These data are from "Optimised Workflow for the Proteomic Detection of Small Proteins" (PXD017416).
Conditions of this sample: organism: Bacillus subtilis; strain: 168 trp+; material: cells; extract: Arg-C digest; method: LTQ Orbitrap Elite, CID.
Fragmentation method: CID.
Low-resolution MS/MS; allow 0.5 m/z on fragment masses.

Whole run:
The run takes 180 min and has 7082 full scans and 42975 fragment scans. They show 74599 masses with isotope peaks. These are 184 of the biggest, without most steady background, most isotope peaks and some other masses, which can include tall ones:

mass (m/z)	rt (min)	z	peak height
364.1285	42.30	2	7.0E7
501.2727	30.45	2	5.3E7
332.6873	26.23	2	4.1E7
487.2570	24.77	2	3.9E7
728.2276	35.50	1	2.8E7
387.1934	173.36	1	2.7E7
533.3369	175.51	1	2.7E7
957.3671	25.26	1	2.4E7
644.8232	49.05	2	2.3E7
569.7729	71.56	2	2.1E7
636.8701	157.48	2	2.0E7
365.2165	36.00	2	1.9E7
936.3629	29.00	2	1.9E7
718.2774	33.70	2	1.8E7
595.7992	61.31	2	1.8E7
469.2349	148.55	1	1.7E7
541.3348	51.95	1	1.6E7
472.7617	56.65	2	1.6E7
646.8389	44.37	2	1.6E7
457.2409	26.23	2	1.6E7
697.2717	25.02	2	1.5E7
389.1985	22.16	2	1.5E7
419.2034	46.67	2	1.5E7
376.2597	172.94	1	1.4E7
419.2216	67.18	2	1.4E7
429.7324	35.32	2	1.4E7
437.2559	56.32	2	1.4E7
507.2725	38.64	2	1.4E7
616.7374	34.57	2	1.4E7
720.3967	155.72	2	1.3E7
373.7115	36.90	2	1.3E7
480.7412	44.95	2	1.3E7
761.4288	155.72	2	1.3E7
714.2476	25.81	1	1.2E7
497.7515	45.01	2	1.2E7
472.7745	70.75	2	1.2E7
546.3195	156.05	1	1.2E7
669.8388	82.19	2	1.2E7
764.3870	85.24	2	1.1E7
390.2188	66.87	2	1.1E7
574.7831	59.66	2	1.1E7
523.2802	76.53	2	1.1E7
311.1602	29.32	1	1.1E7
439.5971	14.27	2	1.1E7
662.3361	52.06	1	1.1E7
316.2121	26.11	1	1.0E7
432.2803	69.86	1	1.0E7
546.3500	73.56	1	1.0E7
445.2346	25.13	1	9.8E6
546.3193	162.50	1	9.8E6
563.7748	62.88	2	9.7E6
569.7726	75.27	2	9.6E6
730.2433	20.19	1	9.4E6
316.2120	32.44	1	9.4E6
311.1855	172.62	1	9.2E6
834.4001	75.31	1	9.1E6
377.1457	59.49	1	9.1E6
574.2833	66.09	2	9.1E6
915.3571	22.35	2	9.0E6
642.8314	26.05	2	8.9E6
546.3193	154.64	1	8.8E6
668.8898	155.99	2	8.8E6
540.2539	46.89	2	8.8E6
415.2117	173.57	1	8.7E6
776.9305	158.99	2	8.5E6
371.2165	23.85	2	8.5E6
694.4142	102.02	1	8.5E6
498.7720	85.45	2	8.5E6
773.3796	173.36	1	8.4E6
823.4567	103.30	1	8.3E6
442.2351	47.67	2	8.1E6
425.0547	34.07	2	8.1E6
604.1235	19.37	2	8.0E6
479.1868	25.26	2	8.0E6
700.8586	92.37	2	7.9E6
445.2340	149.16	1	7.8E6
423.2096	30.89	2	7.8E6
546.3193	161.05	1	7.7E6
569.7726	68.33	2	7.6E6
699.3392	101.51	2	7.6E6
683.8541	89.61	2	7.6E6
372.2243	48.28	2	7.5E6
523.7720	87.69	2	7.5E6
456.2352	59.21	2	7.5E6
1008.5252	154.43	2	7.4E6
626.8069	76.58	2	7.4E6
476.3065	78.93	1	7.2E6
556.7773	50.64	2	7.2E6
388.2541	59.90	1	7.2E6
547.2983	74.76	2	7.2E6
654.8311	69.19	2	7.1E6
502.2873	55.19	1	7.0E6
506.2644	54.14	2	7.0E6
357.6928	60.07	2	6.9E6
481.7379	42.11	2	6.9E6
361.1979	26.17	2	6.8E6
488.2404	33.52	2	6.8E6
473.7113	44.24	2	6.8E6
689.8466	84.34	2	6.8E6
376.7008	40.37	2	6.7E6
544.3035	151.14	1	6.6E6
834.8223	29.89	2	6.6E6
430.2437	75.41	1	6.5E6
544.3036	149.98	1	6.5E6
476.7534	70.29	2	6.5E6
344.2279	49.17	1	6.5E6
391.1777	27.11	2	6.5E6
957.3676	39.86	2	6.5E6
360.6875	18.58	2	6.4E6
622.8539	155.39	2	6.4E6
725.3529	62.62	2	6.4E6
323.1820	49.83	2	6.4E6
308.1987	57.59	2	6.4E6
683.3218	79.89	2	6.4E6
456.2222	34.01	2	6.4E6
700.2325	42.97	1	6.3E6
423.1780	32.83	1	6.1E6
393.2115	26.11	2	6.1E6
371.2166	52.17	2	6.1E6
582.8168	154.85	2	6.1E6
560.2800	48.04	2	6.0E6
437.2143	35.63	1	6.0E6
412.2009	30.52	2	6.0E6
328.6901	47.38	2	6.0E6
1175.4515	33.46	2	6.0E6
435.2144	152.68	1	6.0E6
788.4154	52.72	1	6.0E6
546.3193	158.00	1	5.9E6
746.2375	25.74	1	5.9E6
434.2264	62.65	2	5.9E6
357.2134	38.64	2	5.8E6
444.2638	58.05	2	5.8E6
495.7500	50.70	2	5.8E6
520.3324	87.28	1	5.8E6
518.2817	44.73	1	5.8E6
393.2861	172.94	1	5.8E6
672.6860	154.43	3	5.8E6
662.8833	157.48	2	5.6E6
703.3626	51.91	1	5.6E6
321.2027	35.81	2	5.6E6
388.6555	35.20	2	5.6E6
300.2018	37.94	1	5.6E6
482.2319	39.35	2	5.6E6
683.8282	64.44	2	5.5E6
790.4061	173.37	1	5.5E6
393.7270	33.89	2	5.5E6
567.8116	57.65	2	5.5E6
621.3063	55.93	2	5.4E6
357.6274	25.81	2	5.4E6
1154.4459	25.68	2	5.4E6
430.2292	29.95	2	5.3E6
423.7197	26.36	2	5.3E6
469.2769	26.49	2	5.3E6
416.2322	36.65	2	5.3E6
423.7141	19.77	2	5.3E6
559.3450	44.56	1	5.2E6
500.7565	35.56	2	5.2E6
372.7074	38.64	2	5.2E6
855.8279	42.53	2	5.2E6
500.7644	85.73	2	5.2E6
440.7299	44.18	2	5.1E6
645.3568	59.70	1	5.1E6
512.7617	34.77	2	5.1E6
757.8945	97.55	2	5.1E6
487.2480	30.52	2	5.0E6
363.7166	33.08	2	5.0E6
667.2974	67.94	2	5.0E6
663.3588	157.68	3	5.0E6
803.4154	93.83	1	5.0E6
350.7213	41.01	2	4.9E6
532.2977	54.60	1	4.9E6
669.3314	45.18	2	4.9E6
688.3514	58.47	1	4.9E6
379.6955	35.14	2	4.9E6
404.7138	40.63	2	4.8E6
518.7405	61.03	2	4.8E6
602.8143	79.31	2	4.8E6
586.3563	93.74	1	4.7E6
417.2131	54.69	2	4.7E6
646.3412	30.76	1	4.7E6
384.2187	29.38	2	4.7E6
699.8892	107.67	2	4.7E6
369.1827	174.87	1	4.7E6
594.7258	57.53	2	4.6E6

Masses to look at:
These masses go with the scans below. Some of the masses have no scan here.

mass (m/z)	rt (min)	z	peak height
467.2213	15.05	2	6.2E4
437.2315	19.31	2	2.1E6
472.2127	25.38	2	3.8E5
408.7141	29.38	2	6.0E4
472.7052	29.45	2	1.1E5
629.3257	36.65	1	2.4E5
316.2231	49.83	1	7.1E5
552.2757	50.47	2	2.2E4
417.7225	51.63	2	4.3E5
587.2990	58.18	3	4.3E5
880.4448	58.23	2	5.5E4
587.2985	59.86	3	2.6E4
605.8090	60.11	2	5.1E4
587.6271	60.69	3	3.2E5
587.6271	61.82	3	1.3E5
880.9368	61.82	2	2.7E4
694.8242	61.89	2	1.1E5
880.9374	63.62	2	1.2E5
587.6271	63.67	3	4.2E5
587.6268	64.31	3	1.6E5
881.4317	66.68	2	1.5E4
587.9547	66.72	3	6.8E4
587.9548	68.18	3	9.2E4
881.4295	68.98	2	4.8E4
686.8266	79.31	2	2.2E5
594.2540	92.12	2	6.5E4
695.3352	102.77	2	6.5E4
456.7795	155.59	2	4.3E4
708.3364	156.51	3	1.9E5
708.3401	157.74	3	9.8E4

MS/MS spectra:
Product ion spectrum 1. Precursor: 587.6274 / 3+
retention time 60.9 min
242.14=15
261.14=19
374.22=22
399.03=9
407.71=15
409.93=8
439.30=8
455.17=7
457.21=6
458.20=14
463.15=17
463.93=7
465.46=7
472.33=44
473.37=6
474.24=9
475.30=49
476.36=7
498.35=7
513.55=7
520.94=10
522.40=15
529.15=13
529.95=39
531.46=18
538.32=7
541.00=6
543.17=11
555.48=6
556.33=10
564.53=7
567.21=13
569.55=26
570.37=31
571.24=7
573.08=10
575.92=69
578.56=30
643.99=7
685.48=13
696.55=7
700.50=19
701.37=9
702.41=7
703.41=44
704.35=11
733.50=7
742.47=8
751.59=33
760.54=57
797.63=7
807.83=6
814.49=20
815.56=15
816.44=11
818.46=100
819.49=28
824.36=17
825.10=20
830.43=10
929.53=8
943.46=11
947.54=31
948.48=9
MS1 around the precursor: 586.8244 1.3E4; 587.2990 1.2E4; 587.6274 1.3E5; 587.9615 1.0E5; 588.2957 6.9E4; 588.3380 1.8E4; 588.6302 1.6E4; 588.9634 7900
Putative peptide: IKAGGGTN[+0.9840]NEDDLTLGGK
Posterior probability: 80%
Other candidates: IKAGGGTNN[+0.9840]EDDLTLGGK (confidence 15%)
Too few site-determining ions to place the modification firmly.
Fragment ions for the leading candidate: y(8) 818.46, y(16)++ 760.54, y(5) 475.30, b(10)++ 472.33, y(7) 703.41, b(11)++ 529.95, y(6)-H2O 570.37, y(9) 947.54, y(8) isotope 819.49, y(4) 374.22, b(9) 814.49, b(8) 700.50, y(3) 261.14, y(10)++ 531.46, y(17)++ 824.36, b(9)++ 407.71, y(10)-H2O++ 522.40, b(2) 242.14, b(14)-H2O++ or y(7)-H2O 685.48, y(7) isotope 704.35, b(10) 943.46, b(11)-H2O++ 520.94, b(8) isotope 701.37, y(9)++ 474.24, y(9) isotope 948.48, y(8)++ 409.93, y(6)-H2O isotope 571.24, y(14)++ 696.55, b(13)++ 643.99, y(5) isotope 476.36, y(5)-H2O 457.21, b(17)++ 807.83

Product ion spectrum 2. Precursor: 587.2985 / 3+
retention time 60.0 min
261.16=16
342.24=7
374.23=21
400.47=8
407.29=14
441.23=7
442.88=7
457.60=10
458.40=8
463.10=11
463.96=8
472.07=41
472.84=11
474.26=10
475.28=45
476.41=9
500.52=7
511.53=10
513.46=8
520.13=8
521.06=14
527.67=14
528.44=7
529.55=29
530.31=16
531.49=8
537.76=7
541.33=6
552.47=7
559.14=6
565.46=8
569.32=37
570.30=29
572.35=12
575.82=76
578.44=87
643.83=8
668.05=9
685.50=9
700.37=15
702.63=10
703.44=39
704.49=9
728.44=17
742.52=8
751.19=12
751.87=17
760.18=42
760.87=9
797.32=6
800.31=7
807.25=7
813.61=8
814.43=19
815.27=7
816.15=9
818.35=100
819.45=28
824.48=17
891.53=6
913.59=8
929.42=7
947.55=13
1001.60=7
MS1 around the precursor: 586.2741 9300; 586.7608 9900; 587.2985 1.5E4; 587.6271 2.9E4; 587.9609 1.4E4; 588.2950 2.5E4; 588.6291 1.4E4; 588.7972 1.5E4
Putative peptide: IKAGGGTNNEDDLTLGGK
Posterior probability: 99%
Fragment ions: y(8) 818.35, y(5) 475.28, y(16)++ 760.18, b(10)++ 472.07, y(7) 703.44, b(11)++ 529.55, y(8) isotope 819.45, y(4) 374.23, y(3) 261.16, b(9)++ 407.29, y(9) 947.55, y(9)++ 474.26, y(7) isotope 704.49, y(5) isotope 476.41, a(4) 342.24, y(9)-H2O 929.42

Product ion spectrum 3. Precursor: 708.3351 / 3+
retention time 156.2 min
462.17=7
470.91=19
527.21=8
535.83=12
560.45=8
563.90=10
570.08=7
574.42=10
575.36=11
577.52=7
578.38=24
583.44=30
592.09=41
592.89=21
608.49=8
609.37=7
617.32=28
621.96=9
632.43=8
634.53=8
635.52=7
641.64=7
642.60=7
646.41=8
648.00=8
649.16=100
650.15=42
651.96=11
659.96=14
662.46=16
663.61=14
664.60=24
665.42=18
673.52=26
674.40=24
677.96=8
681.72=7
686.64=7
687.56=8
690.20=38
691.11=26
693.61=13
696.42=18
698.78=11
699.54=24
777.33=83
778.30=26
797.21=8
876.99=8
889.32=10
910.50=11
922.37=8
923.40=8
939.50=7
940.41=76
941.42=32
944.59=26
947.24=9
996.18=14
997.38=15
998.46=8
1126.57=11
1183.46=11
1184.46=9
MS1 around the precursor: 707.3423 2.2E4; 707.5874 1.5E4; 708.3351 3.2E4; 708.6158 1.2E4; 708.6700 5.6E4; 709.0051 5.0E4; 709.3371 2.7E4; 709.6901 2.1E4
Putative peptide: IPHWTM[+15.9949]QSWYN[+0.9840]SIDTVK
Posterior probability: 95%
Fragment ions: y(7) 777.33, y(8) 940.41, b(9)++ 592.09, y(8) isotope 941.42, b(9)-H2O++ 583.44, b(5)-H2O 617.32, y(7) isotope 778.30, y(8)++ 470.91, y(6) or y(11)-H2O++ 662.46, b(8) 997.38, b(7) 910.50, b(9) 1183.46, y(9) 1126.57, y(5) 575.36, b(14)++ 889.32, y(9)++ 563.90, b(9) isotope 1184.46, b(8) isotope 998.46, b(15)++ 939.50, y(4) 462.17

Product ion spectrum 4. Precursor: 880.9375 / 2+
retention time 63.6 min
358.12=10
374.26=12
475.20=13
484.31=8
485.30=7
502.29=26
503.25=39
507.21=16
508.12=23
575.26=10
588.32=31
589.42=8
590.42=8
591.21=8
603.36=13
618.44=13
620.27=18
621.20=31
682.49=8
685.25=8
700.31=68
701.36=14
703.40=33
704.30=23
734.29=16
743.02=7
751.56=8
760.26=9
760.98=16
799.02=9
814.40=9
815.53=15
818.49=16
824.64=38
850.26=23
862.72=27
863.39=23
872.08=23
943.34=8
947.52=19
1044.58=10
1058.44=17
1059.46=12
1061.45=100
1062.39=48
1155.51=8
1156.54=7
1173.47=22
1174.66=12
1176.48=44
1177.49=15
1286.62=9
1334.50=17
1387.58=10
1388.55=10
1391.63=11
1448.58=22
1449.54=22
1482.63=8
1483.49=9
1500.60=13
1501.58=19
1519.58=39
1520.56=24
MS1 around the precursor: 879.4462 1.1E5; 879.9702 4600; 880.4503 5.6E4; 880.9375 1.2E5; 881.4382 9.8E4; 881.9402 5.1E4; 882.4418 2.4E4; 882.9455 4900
Relative to scan 2, the neutral mass is about 0.99 Da heavier. Shared peaks include that scan's y(4), y(5), y(7), y(8), y(9) and y(16)++.
Putative peptide: IKAGGGTN[+0.9840]NEDDLTLGGK
Posterior probability: 95%
Fragment ions: y(10) 1061.45, b(8) 700.31, y(10) isotope 1062.39, y(11) 1176.48, y(16) 1519.58, y(17)++ 824.64, y(7) 703.40, y(6) 588.32, y(16) isotope 1520.56, precursor-H2O++ 872.08, b(12) 1173.47, y(15) isotope 1449.54, y(15) 1448.58, y(9) 947.52, b(11) 1058.44, y(13) 1334.50, y(8) 818.49, y(11) isotope 1177.49, b(8) isotope 701.36, b(15) 1500.60, y(5) 475.20, b(11) isotope 1059.46, b(12) isotope 1174.66, y(4) 374.26, y(14) 1391.63, b(14) 1387.58, b(14) isotope 1388.55, y(16)++ 760.26, b(9) 814.40, b(15)-H2O isotope 1483.49, b(13) 1286.62, y(6) isotope 589.42, b(6) 484.31, b(10) 943.34, b(12)-H2O 1155.51, b(15)-H2O 1482.63

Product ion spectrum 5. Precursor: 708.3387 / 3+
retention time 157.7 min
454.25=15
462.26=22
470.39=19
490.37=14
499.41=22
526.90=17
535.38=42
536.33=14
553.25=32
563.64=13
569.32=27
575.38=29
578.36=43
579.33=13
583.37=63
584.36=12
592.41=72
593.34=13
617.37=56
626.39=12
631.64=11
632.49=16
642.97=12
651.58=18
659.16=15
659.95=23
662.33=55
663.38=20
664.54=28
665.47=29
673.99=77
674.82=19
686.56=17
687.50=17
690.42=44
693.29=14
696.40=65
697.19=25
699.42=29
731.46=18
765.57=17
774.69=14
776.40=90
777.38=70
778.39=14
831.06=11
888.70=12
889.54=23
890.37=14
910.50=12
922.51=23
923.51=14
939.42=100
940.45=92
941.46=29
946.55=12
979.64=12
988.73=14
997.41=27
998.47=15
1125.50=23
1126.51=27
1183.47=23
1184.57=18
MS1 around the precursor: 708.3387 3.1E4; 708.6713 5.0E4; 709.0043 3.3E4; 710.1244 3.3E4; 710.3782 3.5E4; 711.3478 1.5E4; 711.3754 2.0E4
The same precursor as scan 3. Recurring here: scan 3's b(8), b(9), b(9)++, b(15)++, y(4), y(5), y(7) and y(9).
Putative peptide: IPHWTM[+15.9949]QSWYN[+0.9840]SIDTVK
Posterior probability: 65%
Other candidates: IPHWTM[+15.9949]QSWYNSIDTVK isolated at M+1 (confidence 20%)
Fragment ions for the leading candidate: b(15)++ 939.42, b(10)++ 673.99, b(9)++ 592.41, y(7) 777.38, b(9)-H2O++ 583.37, y(6) 662.33, y(5) 575.38, y(9) 1126.51, b(8) 997.41, b(9) 1183.47, b(8)++ 499.41, y(4) 462.26, y(6) isotope 663.38, b(9) isotope 1184.57, b(11)++ 731.46, b(8) isotope 998.47, y(7) isotope 778.39, b(8)-H2O++ 490.37, y(14)++ or b(14)++ 888.70

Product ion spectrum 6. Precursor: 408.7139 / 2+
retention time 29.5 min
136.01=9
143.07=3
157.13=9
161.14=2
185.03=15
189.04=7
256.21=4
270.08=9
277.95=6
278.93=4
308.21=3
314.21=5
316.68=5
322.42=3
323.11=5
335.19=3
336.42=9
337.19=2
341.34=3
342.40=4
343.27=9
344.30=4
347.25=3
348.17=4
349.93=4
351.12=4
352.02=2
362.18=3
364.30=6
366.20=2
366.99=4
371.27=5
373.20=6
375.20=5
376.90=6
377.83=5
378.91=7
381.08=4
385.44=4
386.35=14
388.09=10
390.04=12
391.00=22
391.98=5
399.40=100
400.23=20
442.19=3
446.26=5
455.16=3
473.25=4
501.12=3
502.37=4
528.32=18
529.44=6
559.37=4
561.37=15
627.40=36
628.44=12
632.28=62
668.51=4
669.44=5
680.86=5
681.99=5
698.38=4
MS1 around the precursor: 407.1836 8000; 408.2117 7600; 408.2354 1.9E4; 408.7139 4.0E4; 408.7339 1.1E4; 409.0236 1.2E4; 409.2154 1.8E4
Putative peptide: ALADAARE
Posterior probability: 99%
Fragment ions: precursor-H2O++ 399.40, y(6) 632.28, y(5) 561.37, b(2) 185.03, a(2) 157.13, a(4) 343.27, y(4) 446.26, b(4) 371.27, y(3) 375.20, b(7) 669.44, b(3) 256.21, b(5) 442.19

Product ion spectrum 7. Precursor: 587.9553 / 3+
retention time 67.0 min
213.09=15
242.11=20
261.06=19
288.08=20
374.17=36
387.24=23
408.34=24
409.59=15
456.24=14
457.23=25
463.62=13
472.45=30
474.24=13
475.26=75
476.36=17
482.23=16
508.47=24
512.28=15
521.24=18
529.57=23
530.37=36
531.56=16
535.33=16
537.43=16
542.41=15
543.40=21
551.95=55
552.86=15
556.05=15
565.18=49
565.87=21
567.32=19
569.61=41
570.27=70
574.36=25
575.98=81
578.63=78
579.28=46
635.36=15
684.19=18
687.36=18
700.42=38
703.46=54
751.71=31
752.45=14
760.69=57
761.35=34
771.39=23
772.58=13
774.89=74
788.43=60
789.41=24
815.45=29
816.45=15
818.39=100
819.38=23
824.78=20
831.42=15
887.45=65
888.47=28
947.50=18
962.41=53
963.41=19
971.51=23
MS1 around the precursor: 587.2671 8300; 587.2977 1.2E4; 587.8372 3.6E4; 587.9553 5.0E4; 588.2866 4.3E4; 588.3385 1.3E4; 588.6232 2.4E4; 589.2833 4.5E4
Compared with scan 4, this peptide measures about 0.98 Da heavier. Recurring here: that scan's b(8), y(4), y(5), y(7), y(8), y(9) and y(16)++.
Putative peptide: IKAGGGTN[+0.9840]N[+0.9840]EDDLTLGGK
Posterior probability: 95%
Fragment ions: y(8) 818.39, y(5) 475.26, y(16)++ 760.69, y(7) 703.46, b(8) 700.42, b(11)++ 530.37, y(4) 374.17, b(15)++ 751.71, b(9) 815.45, b(9)++ 408.34, y(8) isotope 819.38, b(2) 242.11, y(3) 261.06, b(7)-H2O 567.32, y(9) 947.50, b(11)-H2O++ 521.24, y(5) isotope 476.36, b(13)-H2O++ 635.36, b(9) isotope 816.45, y(9)++ 474.24

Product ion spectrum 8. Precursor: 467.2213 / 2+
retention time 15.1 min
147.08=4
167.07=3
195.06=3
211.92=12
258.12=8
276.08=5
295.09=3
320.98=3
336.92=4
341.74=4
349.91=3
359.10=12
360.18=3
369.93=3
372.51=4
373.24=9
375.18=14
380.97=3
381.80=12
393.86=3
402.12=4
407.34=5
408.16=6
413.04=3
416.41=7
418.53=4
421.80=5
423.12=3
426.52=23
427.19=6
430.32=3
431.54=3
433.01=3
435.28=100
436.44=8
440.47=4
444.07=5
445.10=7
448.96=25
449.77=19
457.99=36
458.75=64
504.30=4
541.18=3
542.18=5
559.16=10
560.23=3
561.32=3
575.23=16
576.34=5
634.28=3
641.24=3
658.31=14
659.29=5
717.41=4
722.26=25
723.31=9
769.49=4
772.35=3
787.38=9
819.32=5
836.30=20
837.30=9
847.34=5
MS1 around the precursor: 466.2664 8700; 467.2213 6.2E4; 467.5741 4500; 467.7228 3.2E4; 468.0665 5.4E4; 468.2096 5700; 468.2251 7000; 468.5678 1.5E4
Putative peptide: PNM[+15.9949]AEVEK
Posterior probability: 99%
Fragment ions: precursor-H2O++ 457.99, y(6) 722.26, y(7) 836.30, y(5) 575.23, y(3) 375.18, b(6) 658.31, b(2) 211.92, b(3) 359.10, b(5) 559.16, b(7) 787.38, y(7) isotope 837.30, y(6) isotope 723.31, y(2)-H2O 258.12, y(2) 276.08, b(6) isotope 659.29, y(7)-NH3 819.32, b(5)-NH3 542.18, y(5) isotope 576.34, y(1) 147.08, y(4) 504.30, a(4) 402.12, b(5)-H2O 541.18, b(4)-NH3 413.04, b(6)-NH3 641.24, b(2)-NH3 195.06, b(5) isotope 560.23, b(3) isotope 360.18

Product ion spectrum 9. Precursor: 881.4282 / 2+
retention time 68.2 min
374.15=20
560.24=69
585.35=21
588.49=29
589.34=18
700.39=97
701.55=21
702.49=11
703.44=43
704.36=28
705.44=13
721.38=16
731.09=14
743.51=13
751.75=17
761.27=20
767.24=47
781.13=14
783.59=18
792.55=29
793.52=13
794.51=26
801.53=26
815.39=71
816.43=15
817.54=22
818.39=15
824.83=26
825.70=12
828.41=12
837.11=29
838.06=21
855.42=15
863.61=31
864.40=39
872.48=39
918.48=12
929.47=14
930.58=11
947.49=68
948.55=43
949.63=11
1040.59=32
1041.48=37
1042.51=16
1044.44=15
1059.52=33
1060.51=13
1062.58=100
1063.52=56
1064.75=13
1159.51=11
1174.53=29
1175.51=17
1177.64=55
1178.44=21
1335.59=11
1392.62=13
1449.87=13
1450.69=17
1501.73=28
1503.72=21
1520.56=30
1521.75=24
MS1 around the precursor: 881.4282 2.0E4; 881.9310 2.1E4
Same neutral mass as scan 7, at another charge. Recurring here: that scan's b(8), b(9), y(4), y(7) and y(9).
Putative peptide: IKAGGGTN[+0.9840]N[+0.9840]EDDLTLGGK
Posterior probability: 99%
Fragment ions: y(10) 1062.58, b(8) 700.39, b(9) 815.39, y(9) 947.49, y(10) isotope 1063.52, y(11) 1177.64, y(9) isotope 948.55, y(7) 703.44, precursor-H2O++ 872.48, b(11)-H2O 1041.48, b(11) 1059.52, y(16) 1520.56, y(6) 588.49, b(12) 1174.53, b(15) 1501.73, y(8)-NH3 801.53, y(17)++ 824.83, y(16) isotope 1521.75, b(7) 585.35, b(8) isotope 701.55, y(11) isotope 1178.44, y(16)-NH3 1503.72, y(4) 374.15, b(12) isotope 1175.51, b(9) isotope 816.43, y(9)-H2O 929.47, b(11) isotope 1060.51, y(14) 1392.62, y(11)-H2O 1159.51, y(13) 1335.59, y(9)-H2O isotope 930.58

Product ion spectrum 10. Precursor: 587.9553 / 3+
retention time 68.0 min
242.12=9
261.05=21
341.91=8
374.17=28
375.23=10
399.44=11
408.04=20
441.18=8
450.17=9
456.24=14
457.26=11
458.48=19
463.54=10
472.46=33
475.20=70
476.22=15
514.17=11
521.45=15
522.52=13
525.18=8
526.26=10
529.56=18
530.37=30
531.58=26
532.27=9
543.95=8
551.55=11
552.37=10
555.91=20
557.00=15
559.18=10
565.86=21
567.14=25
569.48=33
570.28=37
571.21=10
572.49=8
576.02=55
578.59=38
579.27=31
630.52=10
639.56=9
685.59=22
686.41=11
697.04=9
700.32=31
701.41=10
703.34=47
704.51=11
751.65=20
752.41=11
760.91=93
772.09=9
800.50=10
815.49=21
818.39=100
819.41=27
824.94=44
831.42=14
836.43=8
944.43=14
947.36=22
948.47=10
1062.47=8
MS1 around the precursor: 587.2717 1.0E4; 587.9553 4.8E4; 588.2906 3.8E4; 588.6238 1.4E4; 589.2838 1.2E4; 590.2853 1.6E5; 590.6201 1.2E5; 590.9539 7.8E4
Same precursor as scan 7. The peaks in common include that scan's b(11)++, y(3), y(4), y(5), y(7), y(8), y(9) and y(16)++.
Putative peptide: IKAGGGTN[+0.9840]N[+0.9840]EDDLTLGGK
Posterior probability: 95%
Fragment ions: y(8) 818.39, y(16)++ 760.91, y(5) 475.20, y(7) 703.34, y(17)++ 824.94, y(6)-H2O 570.28, b(10)++ 472.46, b(8) 700.32, b(11)++ 530.37, y(4) 374.17, y(8) isotope 819.41, y(9) 947.36, y(3) 261.05, y(5) isotope 476.22, a(6) 456.24, b(10) 944.43, y(7) isotope 704.51, y(6)-H2O isotope 571.21, b(8) isotope 701.41, y(4) isotope 375.23, y(9) isotope 948.47, y(14)++ 697.04, b(2) 242.12, y(10) 1062.47, b(8)-H2O++ 341.91

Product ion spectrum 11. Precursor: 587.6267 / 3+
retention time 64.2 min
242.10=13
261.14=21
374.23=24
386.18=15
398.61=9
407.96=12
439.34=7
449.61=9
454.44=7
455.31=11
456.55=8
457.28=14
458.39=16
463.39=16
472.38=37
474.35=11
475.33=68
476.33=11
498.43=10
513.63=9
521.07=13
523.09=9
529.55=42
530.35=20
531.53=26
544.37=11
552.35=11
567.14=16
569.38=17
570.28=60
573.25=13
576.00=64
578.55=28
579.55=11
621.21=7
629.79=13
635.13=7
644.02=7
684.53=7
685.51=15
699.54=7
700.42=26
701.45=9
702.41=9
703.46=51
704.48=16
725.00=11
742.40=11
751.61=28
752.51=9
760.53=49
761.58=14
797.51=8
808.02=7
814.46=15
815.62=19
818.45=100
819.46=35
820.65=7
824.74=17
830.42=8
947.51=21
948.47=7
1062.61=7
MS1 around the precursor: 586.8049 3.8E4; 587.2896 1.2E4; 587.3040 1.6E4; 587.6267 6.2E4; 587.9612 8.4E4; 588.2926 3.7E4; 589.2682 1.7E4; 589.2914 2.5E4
Same neutral mass as scan 4, in a different charge state. The peaks in common include scan 4's b(9), y(4), y(5), y(7), y(8), y(9), y(16)++ and y(17)++.
Putative peptide: IKAGGGTN[+0.9840]NEDDLTLGGK
Posterior probability: 60%
Other candidates: IKAGGGTNN[+0.9840]EDDLTLGGK (confidence 30%)
Too few site-determining ions to place the modification firmly.
Fragment ions for the leading candidate: y(8) 818.45, y(5) 475.33, y(7) 703.46, y(16)++ 760.53, b(11)++ 529.55, b(10)++ 472.38, y(8) isotope 819.46, y(10)++ 531.53, b(8) 700.42, y(4) 374.23, y(3) 261.14, y(9) 947.51, y(17)++ 824.74, b(10)-H2O++ 463.39, y(7) isotope 704.48, b(9) 814.46, b(14)-H2O++ or y(7)-H2O 685.51, y(5)-H2O 457.28, b(9)++ 407.96, y(9)++ 474.35, y(15)++ 725.00, y(5) isotope 476.33, b(8) isotope 701.45, b(13)++ 644.02, y(9) isotope 948.47, b(17)++ 808.02

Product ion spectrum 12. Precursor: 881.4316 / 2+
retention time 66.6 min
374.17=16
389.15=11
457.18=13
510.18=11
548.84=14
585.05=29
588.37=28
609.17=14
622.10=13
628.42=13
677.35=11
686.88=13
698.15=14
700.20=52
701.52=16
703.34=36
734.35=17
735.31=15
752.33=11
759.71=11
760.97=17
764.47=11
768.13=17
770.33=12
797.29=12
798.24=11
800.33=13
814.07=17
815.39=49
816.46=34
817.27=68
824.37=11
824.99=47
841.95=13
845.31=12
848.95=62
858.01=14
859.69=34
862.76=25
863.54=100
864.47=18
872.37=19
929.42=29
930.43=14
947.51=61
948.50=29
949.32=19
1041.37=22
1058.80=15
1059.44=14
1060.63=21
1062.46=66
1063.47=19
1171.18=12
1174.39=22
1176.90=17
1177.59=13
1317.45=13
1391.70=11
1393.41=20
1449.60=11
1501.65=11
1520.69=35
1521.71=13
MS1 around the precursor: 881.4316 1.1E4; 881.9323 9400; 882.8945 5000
The same neutral mass as scan 7, at another charge and at about the same time. The peaks in common include scan 7's b(8), b(9), y(4), y(7), y(9) and y(16)++.
Putative peptide: IKAGGGTN[+0.9840]N[+0.9840]EDDLTLGGK
Posterior probability: 98%
Fragment ions: y(10) 1062.46, y(9) 947.51, b(8) 700.20, b(9) 815.39, y(17)++ 824.99, y(7) 703.34, y(16) 1520.69, y(9) isotope 948.50, y(9)-H2O 929.42, y(6) 588.37, b(11)-H2O 1041.37, b(12) 1174.39, y(10) isotope 1063.47, precursor-H2O++ 872.37, y(16)++ 760.97, y(4) 374.17, b(11) 1059.44, y(16) isotope 1521.71, y(11) 1177.59, b(9)-H2O 797.29, y(15) 1449.60, b(15) 1501.65

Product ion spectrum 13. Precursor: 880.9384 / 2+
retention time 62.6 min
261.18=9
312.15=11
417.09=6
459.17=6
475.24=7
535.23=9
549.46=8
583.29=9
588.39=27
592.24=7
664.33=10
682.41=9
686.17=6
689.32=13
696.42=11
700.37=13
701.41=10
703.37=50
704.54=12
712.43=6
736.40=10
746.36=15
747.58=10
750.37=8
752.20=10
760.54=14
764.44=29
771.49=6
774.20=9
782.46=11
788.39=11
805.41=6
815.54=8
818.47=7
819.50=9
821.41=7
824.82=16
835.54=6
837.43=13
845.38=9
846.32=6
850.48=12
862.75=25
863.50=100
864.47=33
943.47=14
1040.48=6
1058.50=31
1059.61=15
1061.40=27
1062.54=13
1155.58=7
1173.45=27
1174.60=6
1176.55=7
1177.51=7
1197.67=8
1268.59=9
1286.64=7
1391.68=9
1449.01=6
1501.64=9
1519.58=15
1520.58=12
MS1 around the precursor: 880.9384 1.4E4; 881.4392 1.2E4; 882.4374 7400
The same precursor as scan 4. Shared peaks include that scan's y(6), y(7), y(8), y(10), y(11), y(14), y(16) and y(16)++.
Putative peptide: IKAGGGTN[+0.9840]NEDDLTLGGK
Posterior probability: 98%
Fragment ions: y(7) 703.37, b(11) 1058.50, y(6) 588.39, b(12) 1173.45, y(10) 1061.40, y(16) 1519.58, b(11) isotope 1059.61, b(10) 943.47, y(16)++ 760.54, y(10) isotope 1062.54, b(8) 700.37, y(7) isotope 704.54, y(16) isotope 1520.58, y(14)++ 696.42, b(13)-H2O 1268.59, y(14) 1391.68, y(3) 261.18, b(8)-H2O 682.41, y(16)-H2O 1501.64, y(17)-H2O++ 815.54, y(11) 1176.55, b(12)-H2O 1155.58, b(13) 1286.64, y(5) 475.24, y(8) 818.47, b(11)-H2O 1040.48, b(12) isotope 1174.60

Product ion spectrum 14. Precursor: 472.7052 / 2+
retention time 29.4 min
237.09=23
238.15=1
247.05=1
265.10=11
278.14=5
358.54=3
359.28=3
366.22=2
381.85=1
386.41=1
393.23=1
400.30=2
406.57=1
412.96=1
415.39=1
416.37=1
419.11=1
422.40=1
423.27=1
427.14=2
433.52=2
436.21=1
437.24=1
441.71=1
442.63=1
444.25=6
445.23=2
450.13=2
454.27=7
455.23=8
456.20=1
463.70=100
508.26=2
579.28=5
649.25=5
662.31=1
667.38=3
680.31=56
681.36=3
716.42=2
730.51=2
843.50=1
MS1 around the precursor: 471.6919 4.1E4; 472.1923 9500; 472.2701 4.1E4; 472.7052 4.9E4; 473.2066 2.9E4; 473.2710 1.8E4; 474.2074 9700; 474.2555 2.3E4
Putative peptide: TYTAN[+0.9840]DMK
Posterior probability: 99%
Fragment ions: precursor-H2O++ 463.70, y(6) 680.31, a(2) 237.09, b(2) 265.10, b(6)-H2O 649.25, y(2) 278.14, y(5) 579.28, y(6) isotope 681.36, b(6) 667.38

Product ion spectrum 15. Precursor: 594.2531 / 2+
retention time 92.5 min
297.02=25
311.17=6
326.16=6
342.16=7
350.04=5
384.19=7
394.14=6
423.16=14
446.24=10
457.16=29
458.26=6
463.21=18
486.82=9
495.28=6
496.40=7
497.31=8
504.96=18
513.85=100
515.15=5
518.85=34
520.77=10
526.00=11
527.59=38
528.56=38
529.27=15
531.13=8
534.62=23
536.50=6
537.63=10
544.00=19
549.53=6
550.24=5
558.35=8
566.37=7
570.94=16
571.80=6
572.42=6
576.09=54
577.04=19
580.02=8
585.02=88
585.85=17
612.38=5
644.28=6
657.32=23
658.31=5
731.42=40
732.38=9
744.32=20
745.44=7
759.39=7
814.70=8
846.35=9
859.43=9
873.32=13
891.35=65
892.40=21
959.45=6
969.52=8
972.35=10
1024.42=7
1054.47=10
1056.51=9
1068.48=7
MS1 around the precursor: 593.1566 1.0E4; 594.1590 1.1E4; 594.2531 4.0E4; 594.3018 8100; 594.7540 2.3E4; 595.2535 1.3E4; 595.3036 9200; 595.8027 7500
Putative peptide: YDQHLSFYD
Posterior probability: 99%
Fragment ions: precursor-H2O++ 585.02, b(7) 891.35, y(2) 297.02, b(5) 657.32, b(6) 744.32, b(7)-H2O 873.32, b(8) 1054.47, b(7)++ or y(7)-H2O++ 446.24, y(4) 531.13, b(6) isotope 745.44, y(8) 1024.42, y(5) 644.28, b(5) isotope 658.31

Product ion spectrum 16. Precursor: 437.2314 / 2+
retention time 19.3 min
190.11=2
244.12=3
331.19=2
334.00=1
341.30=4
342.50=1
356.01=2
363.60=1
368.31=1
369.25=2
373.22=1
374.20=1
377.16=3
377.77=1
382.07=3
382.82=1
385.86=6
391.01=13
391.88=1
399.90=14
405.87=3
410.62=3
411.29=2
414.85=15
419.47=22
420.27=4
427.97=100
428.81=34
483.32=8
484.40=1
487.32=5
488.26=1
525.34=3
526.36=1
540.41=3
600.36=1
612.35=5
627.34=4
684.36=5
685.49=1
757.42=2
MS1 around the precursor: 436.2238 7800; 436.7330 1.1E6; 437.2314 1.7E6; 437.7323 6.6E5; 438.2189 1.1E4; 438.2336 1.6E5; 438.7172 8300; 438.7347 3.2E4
Putative peptide: VGRGIGSGNG
Posterior probability: 98%
Fragment ions: precursor-H2O++ 427.97, b(9)++ 399.90, y(5) 391.01, b(5) 483.32, y(6)-NH3 487.32, b(8) 684.36, b(7) 627.34, b(6) 540.41, y(6)-NH3 isotope 488.26, b(5) isotope 484.40, b(8) isotope 685.49, y(5) isotope 391.88

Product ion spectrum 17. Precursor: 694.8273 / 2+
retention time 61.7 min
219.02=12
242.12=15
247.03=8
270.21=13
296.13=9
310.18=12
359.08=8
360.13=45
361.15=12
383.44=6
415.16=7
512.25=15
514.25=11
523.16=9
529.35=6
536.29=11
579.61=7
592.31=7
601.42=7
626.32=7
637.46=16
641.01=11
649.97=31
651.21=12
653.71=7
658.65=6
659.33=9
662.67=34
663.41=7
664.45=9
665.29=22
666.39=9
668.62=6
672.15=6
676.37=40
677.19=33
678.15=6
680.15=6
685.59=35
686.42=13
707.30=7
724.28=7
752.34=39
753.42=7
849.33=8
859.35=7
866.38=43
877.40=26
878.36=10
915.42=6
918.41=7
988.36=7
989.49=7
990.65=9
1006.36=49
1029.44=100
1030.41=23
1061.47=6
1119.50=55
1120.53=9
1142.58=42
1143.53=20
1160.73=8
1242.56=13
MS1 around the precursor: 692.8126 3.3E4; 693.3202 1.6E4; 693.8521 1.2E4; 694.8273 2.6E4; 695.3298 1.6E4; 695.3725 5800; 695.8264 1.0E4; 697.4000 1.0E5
Putative peptide: M[+15.9949]VIYNSPEEYK
Posterior probability: 99%
Fragment ions: y(8) 1029.44, b(3) 360.13, y(7) 866.38, y(9) 1142.58, y(6) 752.34, precursor-H2O++ 685.59, y(8) isotope 1030.41, y(5) 665.29, y(9) isotope 1143.53, b(10) 1242.56, b(3) isotope 361.15, y(2) 310.18, a(2) 219.02, y(5) isotope 666.39, b(4) 523.16, y(7)-NH3 849.33, b(2) 247.03, b(6) 724.28, y(6) isotope 753.42, b(6)-NH3 707.30, b(9)-H2O 1061.47

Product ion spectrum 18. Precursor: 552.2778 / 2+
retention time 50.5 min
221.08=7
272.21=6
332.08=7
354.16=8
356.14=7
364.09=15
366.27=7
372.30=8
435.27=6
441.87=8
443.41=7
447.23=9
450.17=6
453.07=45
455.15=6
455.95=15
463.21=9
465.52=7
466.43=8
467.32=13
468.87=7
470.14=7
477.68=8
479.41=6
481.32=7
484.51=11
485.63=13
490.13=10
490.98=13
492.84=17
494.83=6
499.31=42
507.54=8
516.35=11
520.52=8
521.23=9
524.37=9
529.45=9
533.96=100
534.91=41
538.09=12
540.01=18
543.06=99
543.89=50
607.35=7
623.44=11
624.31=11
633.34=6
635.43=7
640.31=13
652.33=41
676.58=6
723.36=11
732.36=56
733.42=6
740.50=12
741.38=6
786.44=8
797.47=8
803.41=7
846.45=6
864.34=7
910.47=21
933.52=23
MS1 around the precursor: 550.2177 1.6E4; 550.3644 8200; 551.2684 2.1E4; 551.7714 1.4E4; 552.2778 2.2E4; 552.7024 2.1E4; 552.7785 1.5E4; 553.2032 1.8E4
Putative peptide: AVSNPDRPFT
Posterior probability: 99%
Fragment ions: precursor-H2O++ 543.06, y(6) 732.36, y(8) 933.52, b(9)++ 492.84, y(3) 364.09, y(8)++ 467.32, b(7) 740.50, b(7)-NH3 723.36, y(4) 520.52, b(4)-H2O 354.16, b(4) 372.30, y(5) 635.43, y(7) 846.45, y(6) isotope 733.42, b(7) isotope 741.38

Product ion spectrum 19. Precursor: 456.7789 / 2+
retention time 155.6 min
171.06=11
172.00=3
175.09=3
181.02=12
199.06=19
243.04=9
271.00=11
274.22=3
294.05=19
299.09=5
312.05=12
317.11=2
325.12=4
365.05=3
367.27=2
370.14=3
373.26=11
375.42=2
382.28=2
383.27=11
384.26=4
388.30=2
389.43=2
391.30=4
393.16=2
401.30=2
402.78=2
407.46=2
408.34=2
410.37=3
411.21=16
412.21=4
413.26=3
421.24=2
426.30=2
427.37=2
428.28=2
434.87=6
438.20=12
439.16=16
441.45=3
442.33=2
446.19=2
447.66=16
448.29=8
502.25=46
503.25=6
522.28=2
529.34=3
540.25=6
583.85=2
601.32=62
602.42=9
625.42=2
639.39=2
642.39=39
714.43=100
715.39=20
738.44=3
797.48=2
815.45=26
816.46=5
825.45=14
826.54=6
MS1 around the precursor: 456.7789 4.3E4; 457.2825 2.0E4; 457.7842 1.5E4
Putative peptide: PTLVEVVR
Posterior probability: 99%
Fragment ions: y(6) 714.43, y(5) 601.32, y(4) 502.25, y(7) 815.45, y(6) isotope 715.39, b(2) 199.06, b(3)-H2O 294.05, b(4) 411.21, precursor-H2O++ 447.66, b(2)-H2O 181.02, b(3) 312.05, a(2) 171.06, y(3) 373.26, a(4) 383.27, y(5) isotope 602.42, y(4) isotope 503.25, b(5) 540.25, y(7) isotope 816.46, b(4) isotope 412.21, y(2) 274.22, y(1) 175.09, b(7) 738.44, b(6) 639.39, y(7)-H2O 797.48, b(4)-H2O 393.16, b(5)-H2O 522.28

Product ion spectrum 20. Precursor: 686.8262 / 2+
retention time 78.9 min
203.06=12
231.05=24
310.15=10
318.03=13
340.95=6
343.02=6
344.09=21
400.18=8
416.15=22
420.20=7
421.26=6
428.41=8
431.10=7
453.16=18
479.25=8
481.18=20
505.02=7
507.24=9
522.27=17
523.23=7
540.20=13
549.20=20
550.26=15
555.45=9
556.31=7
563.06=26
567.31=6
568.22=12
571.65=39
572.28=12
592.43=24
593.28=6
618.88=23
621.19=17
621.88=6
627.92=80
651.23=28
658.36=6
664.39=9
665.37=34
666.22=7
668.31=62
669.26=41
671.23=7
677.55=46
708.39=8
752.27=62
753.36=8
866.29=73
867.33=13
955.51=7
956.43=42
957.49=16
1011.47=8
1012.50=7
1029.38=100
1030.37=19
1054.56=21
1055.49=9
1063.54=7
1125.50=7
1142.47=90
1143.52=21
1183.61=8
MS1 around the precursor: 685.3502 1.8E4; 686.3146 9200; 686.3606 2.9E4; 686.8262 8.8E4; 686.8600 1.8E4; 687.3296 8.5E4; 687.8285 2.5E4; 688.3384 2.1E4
Against scan 17, the neutral mass is about 16.00 Da lighter. Shared peaks include that scan's y(2), y(5), y(6), y(7), y(8) and y(9). Moved by the same mass: that scan's b(2) to 231.05, b(3) to 344.09, b(4) to 507.24, b(6) to 708.39.
Putative peptide: MVIYNSPEEYK
Posterior probability: 99%
Fragment ions: y(8) 1029.38, y(9) 1142.47, y(7) 866.29, y(6) 752.27, precursor-H2O++ 677.55, y(9)++ 571.65, y(5) 665.37, b(2) 231.05, b(3) 344.09, y(9) isotope 1143.52, y(8) isotope 1030.37, b(5) 621.19, y(7) isotope 867.33, a(2) 203.06, y(4) 568.22, y(2) 310.15, b(4) 507.24, y(6) isotope 753.36, a(4) 479.25, b(6) 708.39, y(8)-H2O 1011.47, b(9) 1063.54, y(5) isotope 666.22, y(9)-NH3 1125.50

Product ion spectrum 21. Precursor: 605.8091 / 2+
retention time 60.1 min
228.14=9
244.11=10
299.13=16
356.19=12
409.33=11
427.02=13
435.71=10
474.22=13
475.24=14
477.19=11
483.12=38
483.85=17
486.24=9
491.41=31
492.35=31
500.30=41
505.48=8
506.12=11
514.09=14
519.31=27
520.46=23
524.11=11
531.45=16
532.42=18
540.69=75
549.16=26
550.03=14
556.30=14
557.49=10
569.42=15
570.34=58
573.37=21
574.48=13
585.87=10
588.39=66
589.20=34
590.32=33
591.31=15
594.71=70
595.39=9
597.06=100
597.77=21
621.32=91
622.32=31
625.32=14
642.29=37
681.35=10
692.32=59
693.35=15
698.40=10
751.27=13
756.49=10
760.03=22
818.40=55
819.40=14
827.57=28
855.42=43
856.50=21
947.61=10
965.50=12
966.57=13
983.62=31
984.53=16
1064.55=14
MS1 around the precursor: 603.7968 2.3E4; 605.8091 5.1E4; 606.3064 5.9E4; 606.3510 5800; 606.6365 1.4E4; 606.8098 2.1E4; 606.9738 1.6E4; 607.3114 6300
Putative peptide: LNQYAPDYVK
Posterior probability: 99%
Fragment ions: precursor-H2O++ 597.06, y(5) 621.32, y(6) 692.32, y(7) 855.42, y(8) 983.62, y(5) isotope 622.32, b(4) 519.31, b(5)-NH3 573.37, y(7) isotope 856.50, y(8) isotope 984.53, y(6) isotope 693.35, b(9) 1064.55, b(8) or y(8)-H2O 965.50, b(3) 356.19, y(3) 409.33, b(2) 228.14

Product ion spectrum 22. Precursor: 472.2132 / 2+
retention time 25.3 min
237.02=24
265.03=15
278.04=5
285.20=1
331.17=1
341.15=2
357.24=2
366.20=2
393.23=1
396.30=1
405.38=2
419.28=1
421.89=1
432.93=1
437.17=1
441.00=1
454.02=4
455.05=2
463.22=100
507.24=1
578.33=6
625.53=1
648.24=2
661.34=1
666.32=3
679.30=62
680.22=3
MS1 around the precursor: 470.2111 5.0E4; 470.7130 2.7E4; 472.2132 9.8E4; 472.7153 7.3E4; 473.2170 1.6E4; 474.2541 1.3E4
Putative peptide: TYTANDMK
Posterior probability: 99%
Fragment ions: precursor-H2O++ 463.22, y(6) 679.30, a(2) 237.02, b(2) 265.03, y(5) 578.33, y(2) 278.04, y(6) isotope 680.22, b(6) 666.32, b(6)-H2O 648.24, y(3) 393.23

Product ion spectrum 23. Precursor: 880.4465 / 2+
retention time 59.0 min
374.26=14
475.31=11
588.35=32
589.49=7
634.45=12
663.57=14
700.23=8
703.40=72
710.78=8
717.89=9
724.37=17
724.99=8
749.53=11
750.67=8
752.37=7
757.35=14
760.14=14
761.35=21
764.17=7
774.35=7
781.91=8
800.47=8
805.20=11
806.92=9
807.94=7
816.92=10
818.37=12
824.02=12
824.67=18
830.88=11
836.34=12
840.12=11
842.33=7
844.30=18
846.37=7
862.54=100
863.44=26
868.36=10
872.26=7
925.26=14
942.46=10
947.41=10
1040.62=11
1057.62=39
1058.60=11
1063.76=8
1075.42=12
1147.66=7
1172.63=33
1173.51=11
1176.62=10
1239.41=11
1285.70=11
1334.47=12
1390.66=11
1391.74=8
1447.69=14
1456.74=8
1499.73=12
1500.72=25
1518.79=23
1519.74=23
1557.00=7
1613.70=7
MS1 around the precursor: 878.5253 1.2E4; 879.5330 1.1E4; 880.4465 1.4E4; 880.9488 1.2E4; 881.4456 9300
Same neutral mass as scan 2, at another charge. Recurring here: scan 2's y(4), y(5), y(7), y(8), y(9) and y(16)++.
Putative peptide: IKAGGGTNNEDDLTLGGK
Posterior probability: 99%
Fragment ions: y(7) 703.40, b(11) 1057.62, b(12) 1172.63, y(6) 588.35, y(16)-H2O 1500.72, y(16) 1518.79, y(16) isotope 1519.74, y(15)++ 724.37, y(16)++ 760.14, y(15) 1447.69, y(4) 374.26, b(15) 1499.73, y(8) 818.37, y(17)++ 824.02, b(11) isotope 1058.60, y(5) 475.31, b(13) 1285.70, y(14) 1390.66, b(12) isotope 1173.51, b(10) 942.46, y(9) 947.41, y(8)-H2O 800.47, y(14) isotope 1391.74, b(17) 1613.70, y(6) isotope 589.49

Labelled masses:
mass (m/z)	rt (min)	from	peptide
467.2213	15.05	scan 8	PNM[+15.9949]AEVEK
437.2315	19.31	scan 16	VGRGIGSGNG
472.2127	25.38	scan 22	TYTANDMK
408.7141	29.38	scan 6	ALADAARE
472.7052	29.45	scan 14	TYTAN[+0.9840]DMK
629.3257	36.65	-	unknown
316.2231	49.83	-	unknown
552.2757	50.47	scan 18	AVSNPDRPFT
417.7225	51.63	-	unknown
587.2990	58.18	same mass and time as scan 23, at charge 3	IKAGGGTNNEDDLTLGGK
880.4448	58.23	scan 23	IKAGGGTNNEDDLTLGGK
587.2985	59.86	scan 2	IKAGGGTNNEDDLTLGGK
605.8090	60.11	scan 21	LNQYAPDYVK
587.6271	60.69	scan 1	IKAGGGTN[+0.9840]NEDDLTLGGK (site uncertain)
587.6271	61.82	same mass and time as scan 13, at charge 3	IKAGGGTN[+0.9840]NEDDLTLGGK
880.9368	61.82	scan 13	IKAGGGTN[+0.9840]NEDDLTLGGK
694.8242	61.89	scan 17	M[+15.9949]VIYNSPEEYK
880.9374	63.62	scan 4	IKAGGGTN[+0.9840]NEDDLTLGGK
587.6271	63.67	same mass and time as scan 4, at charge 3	IKAGGGTN[+0.9840]NEDDLTLGGK
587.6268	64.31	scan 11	IKAGGGTN[+0.9840]NEDDLTLGGK (site uncertain)
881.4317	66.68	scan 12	IKAGGGTN[+0.9840]N[+0.9840]EDDLTLGGK
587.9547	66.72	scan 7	IKAGGGTN[+0.9840]N[+0.9840]EDDLTLGGK
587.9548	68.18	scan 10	IKAGGGTN[+0.9840]N[+0.9840]EDDLTLGGK
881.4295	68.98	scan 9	IKAGGGTN[+0.9840]N[+0.9840]EDDLTLGGK
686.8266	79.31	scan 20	MVIYNSPEEYK
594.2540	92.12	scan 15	YDQHLSFYD
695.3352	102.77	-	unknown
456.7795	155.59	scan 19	PTLVEVVR
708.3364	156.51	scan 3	IPHWTM[+15.9949]QSWYN[+0.9840]SIDTVK
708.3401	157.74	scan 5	IPHWTM[+15.9949]QSWYN[+0.9840]SIDTVK (modification uncertain)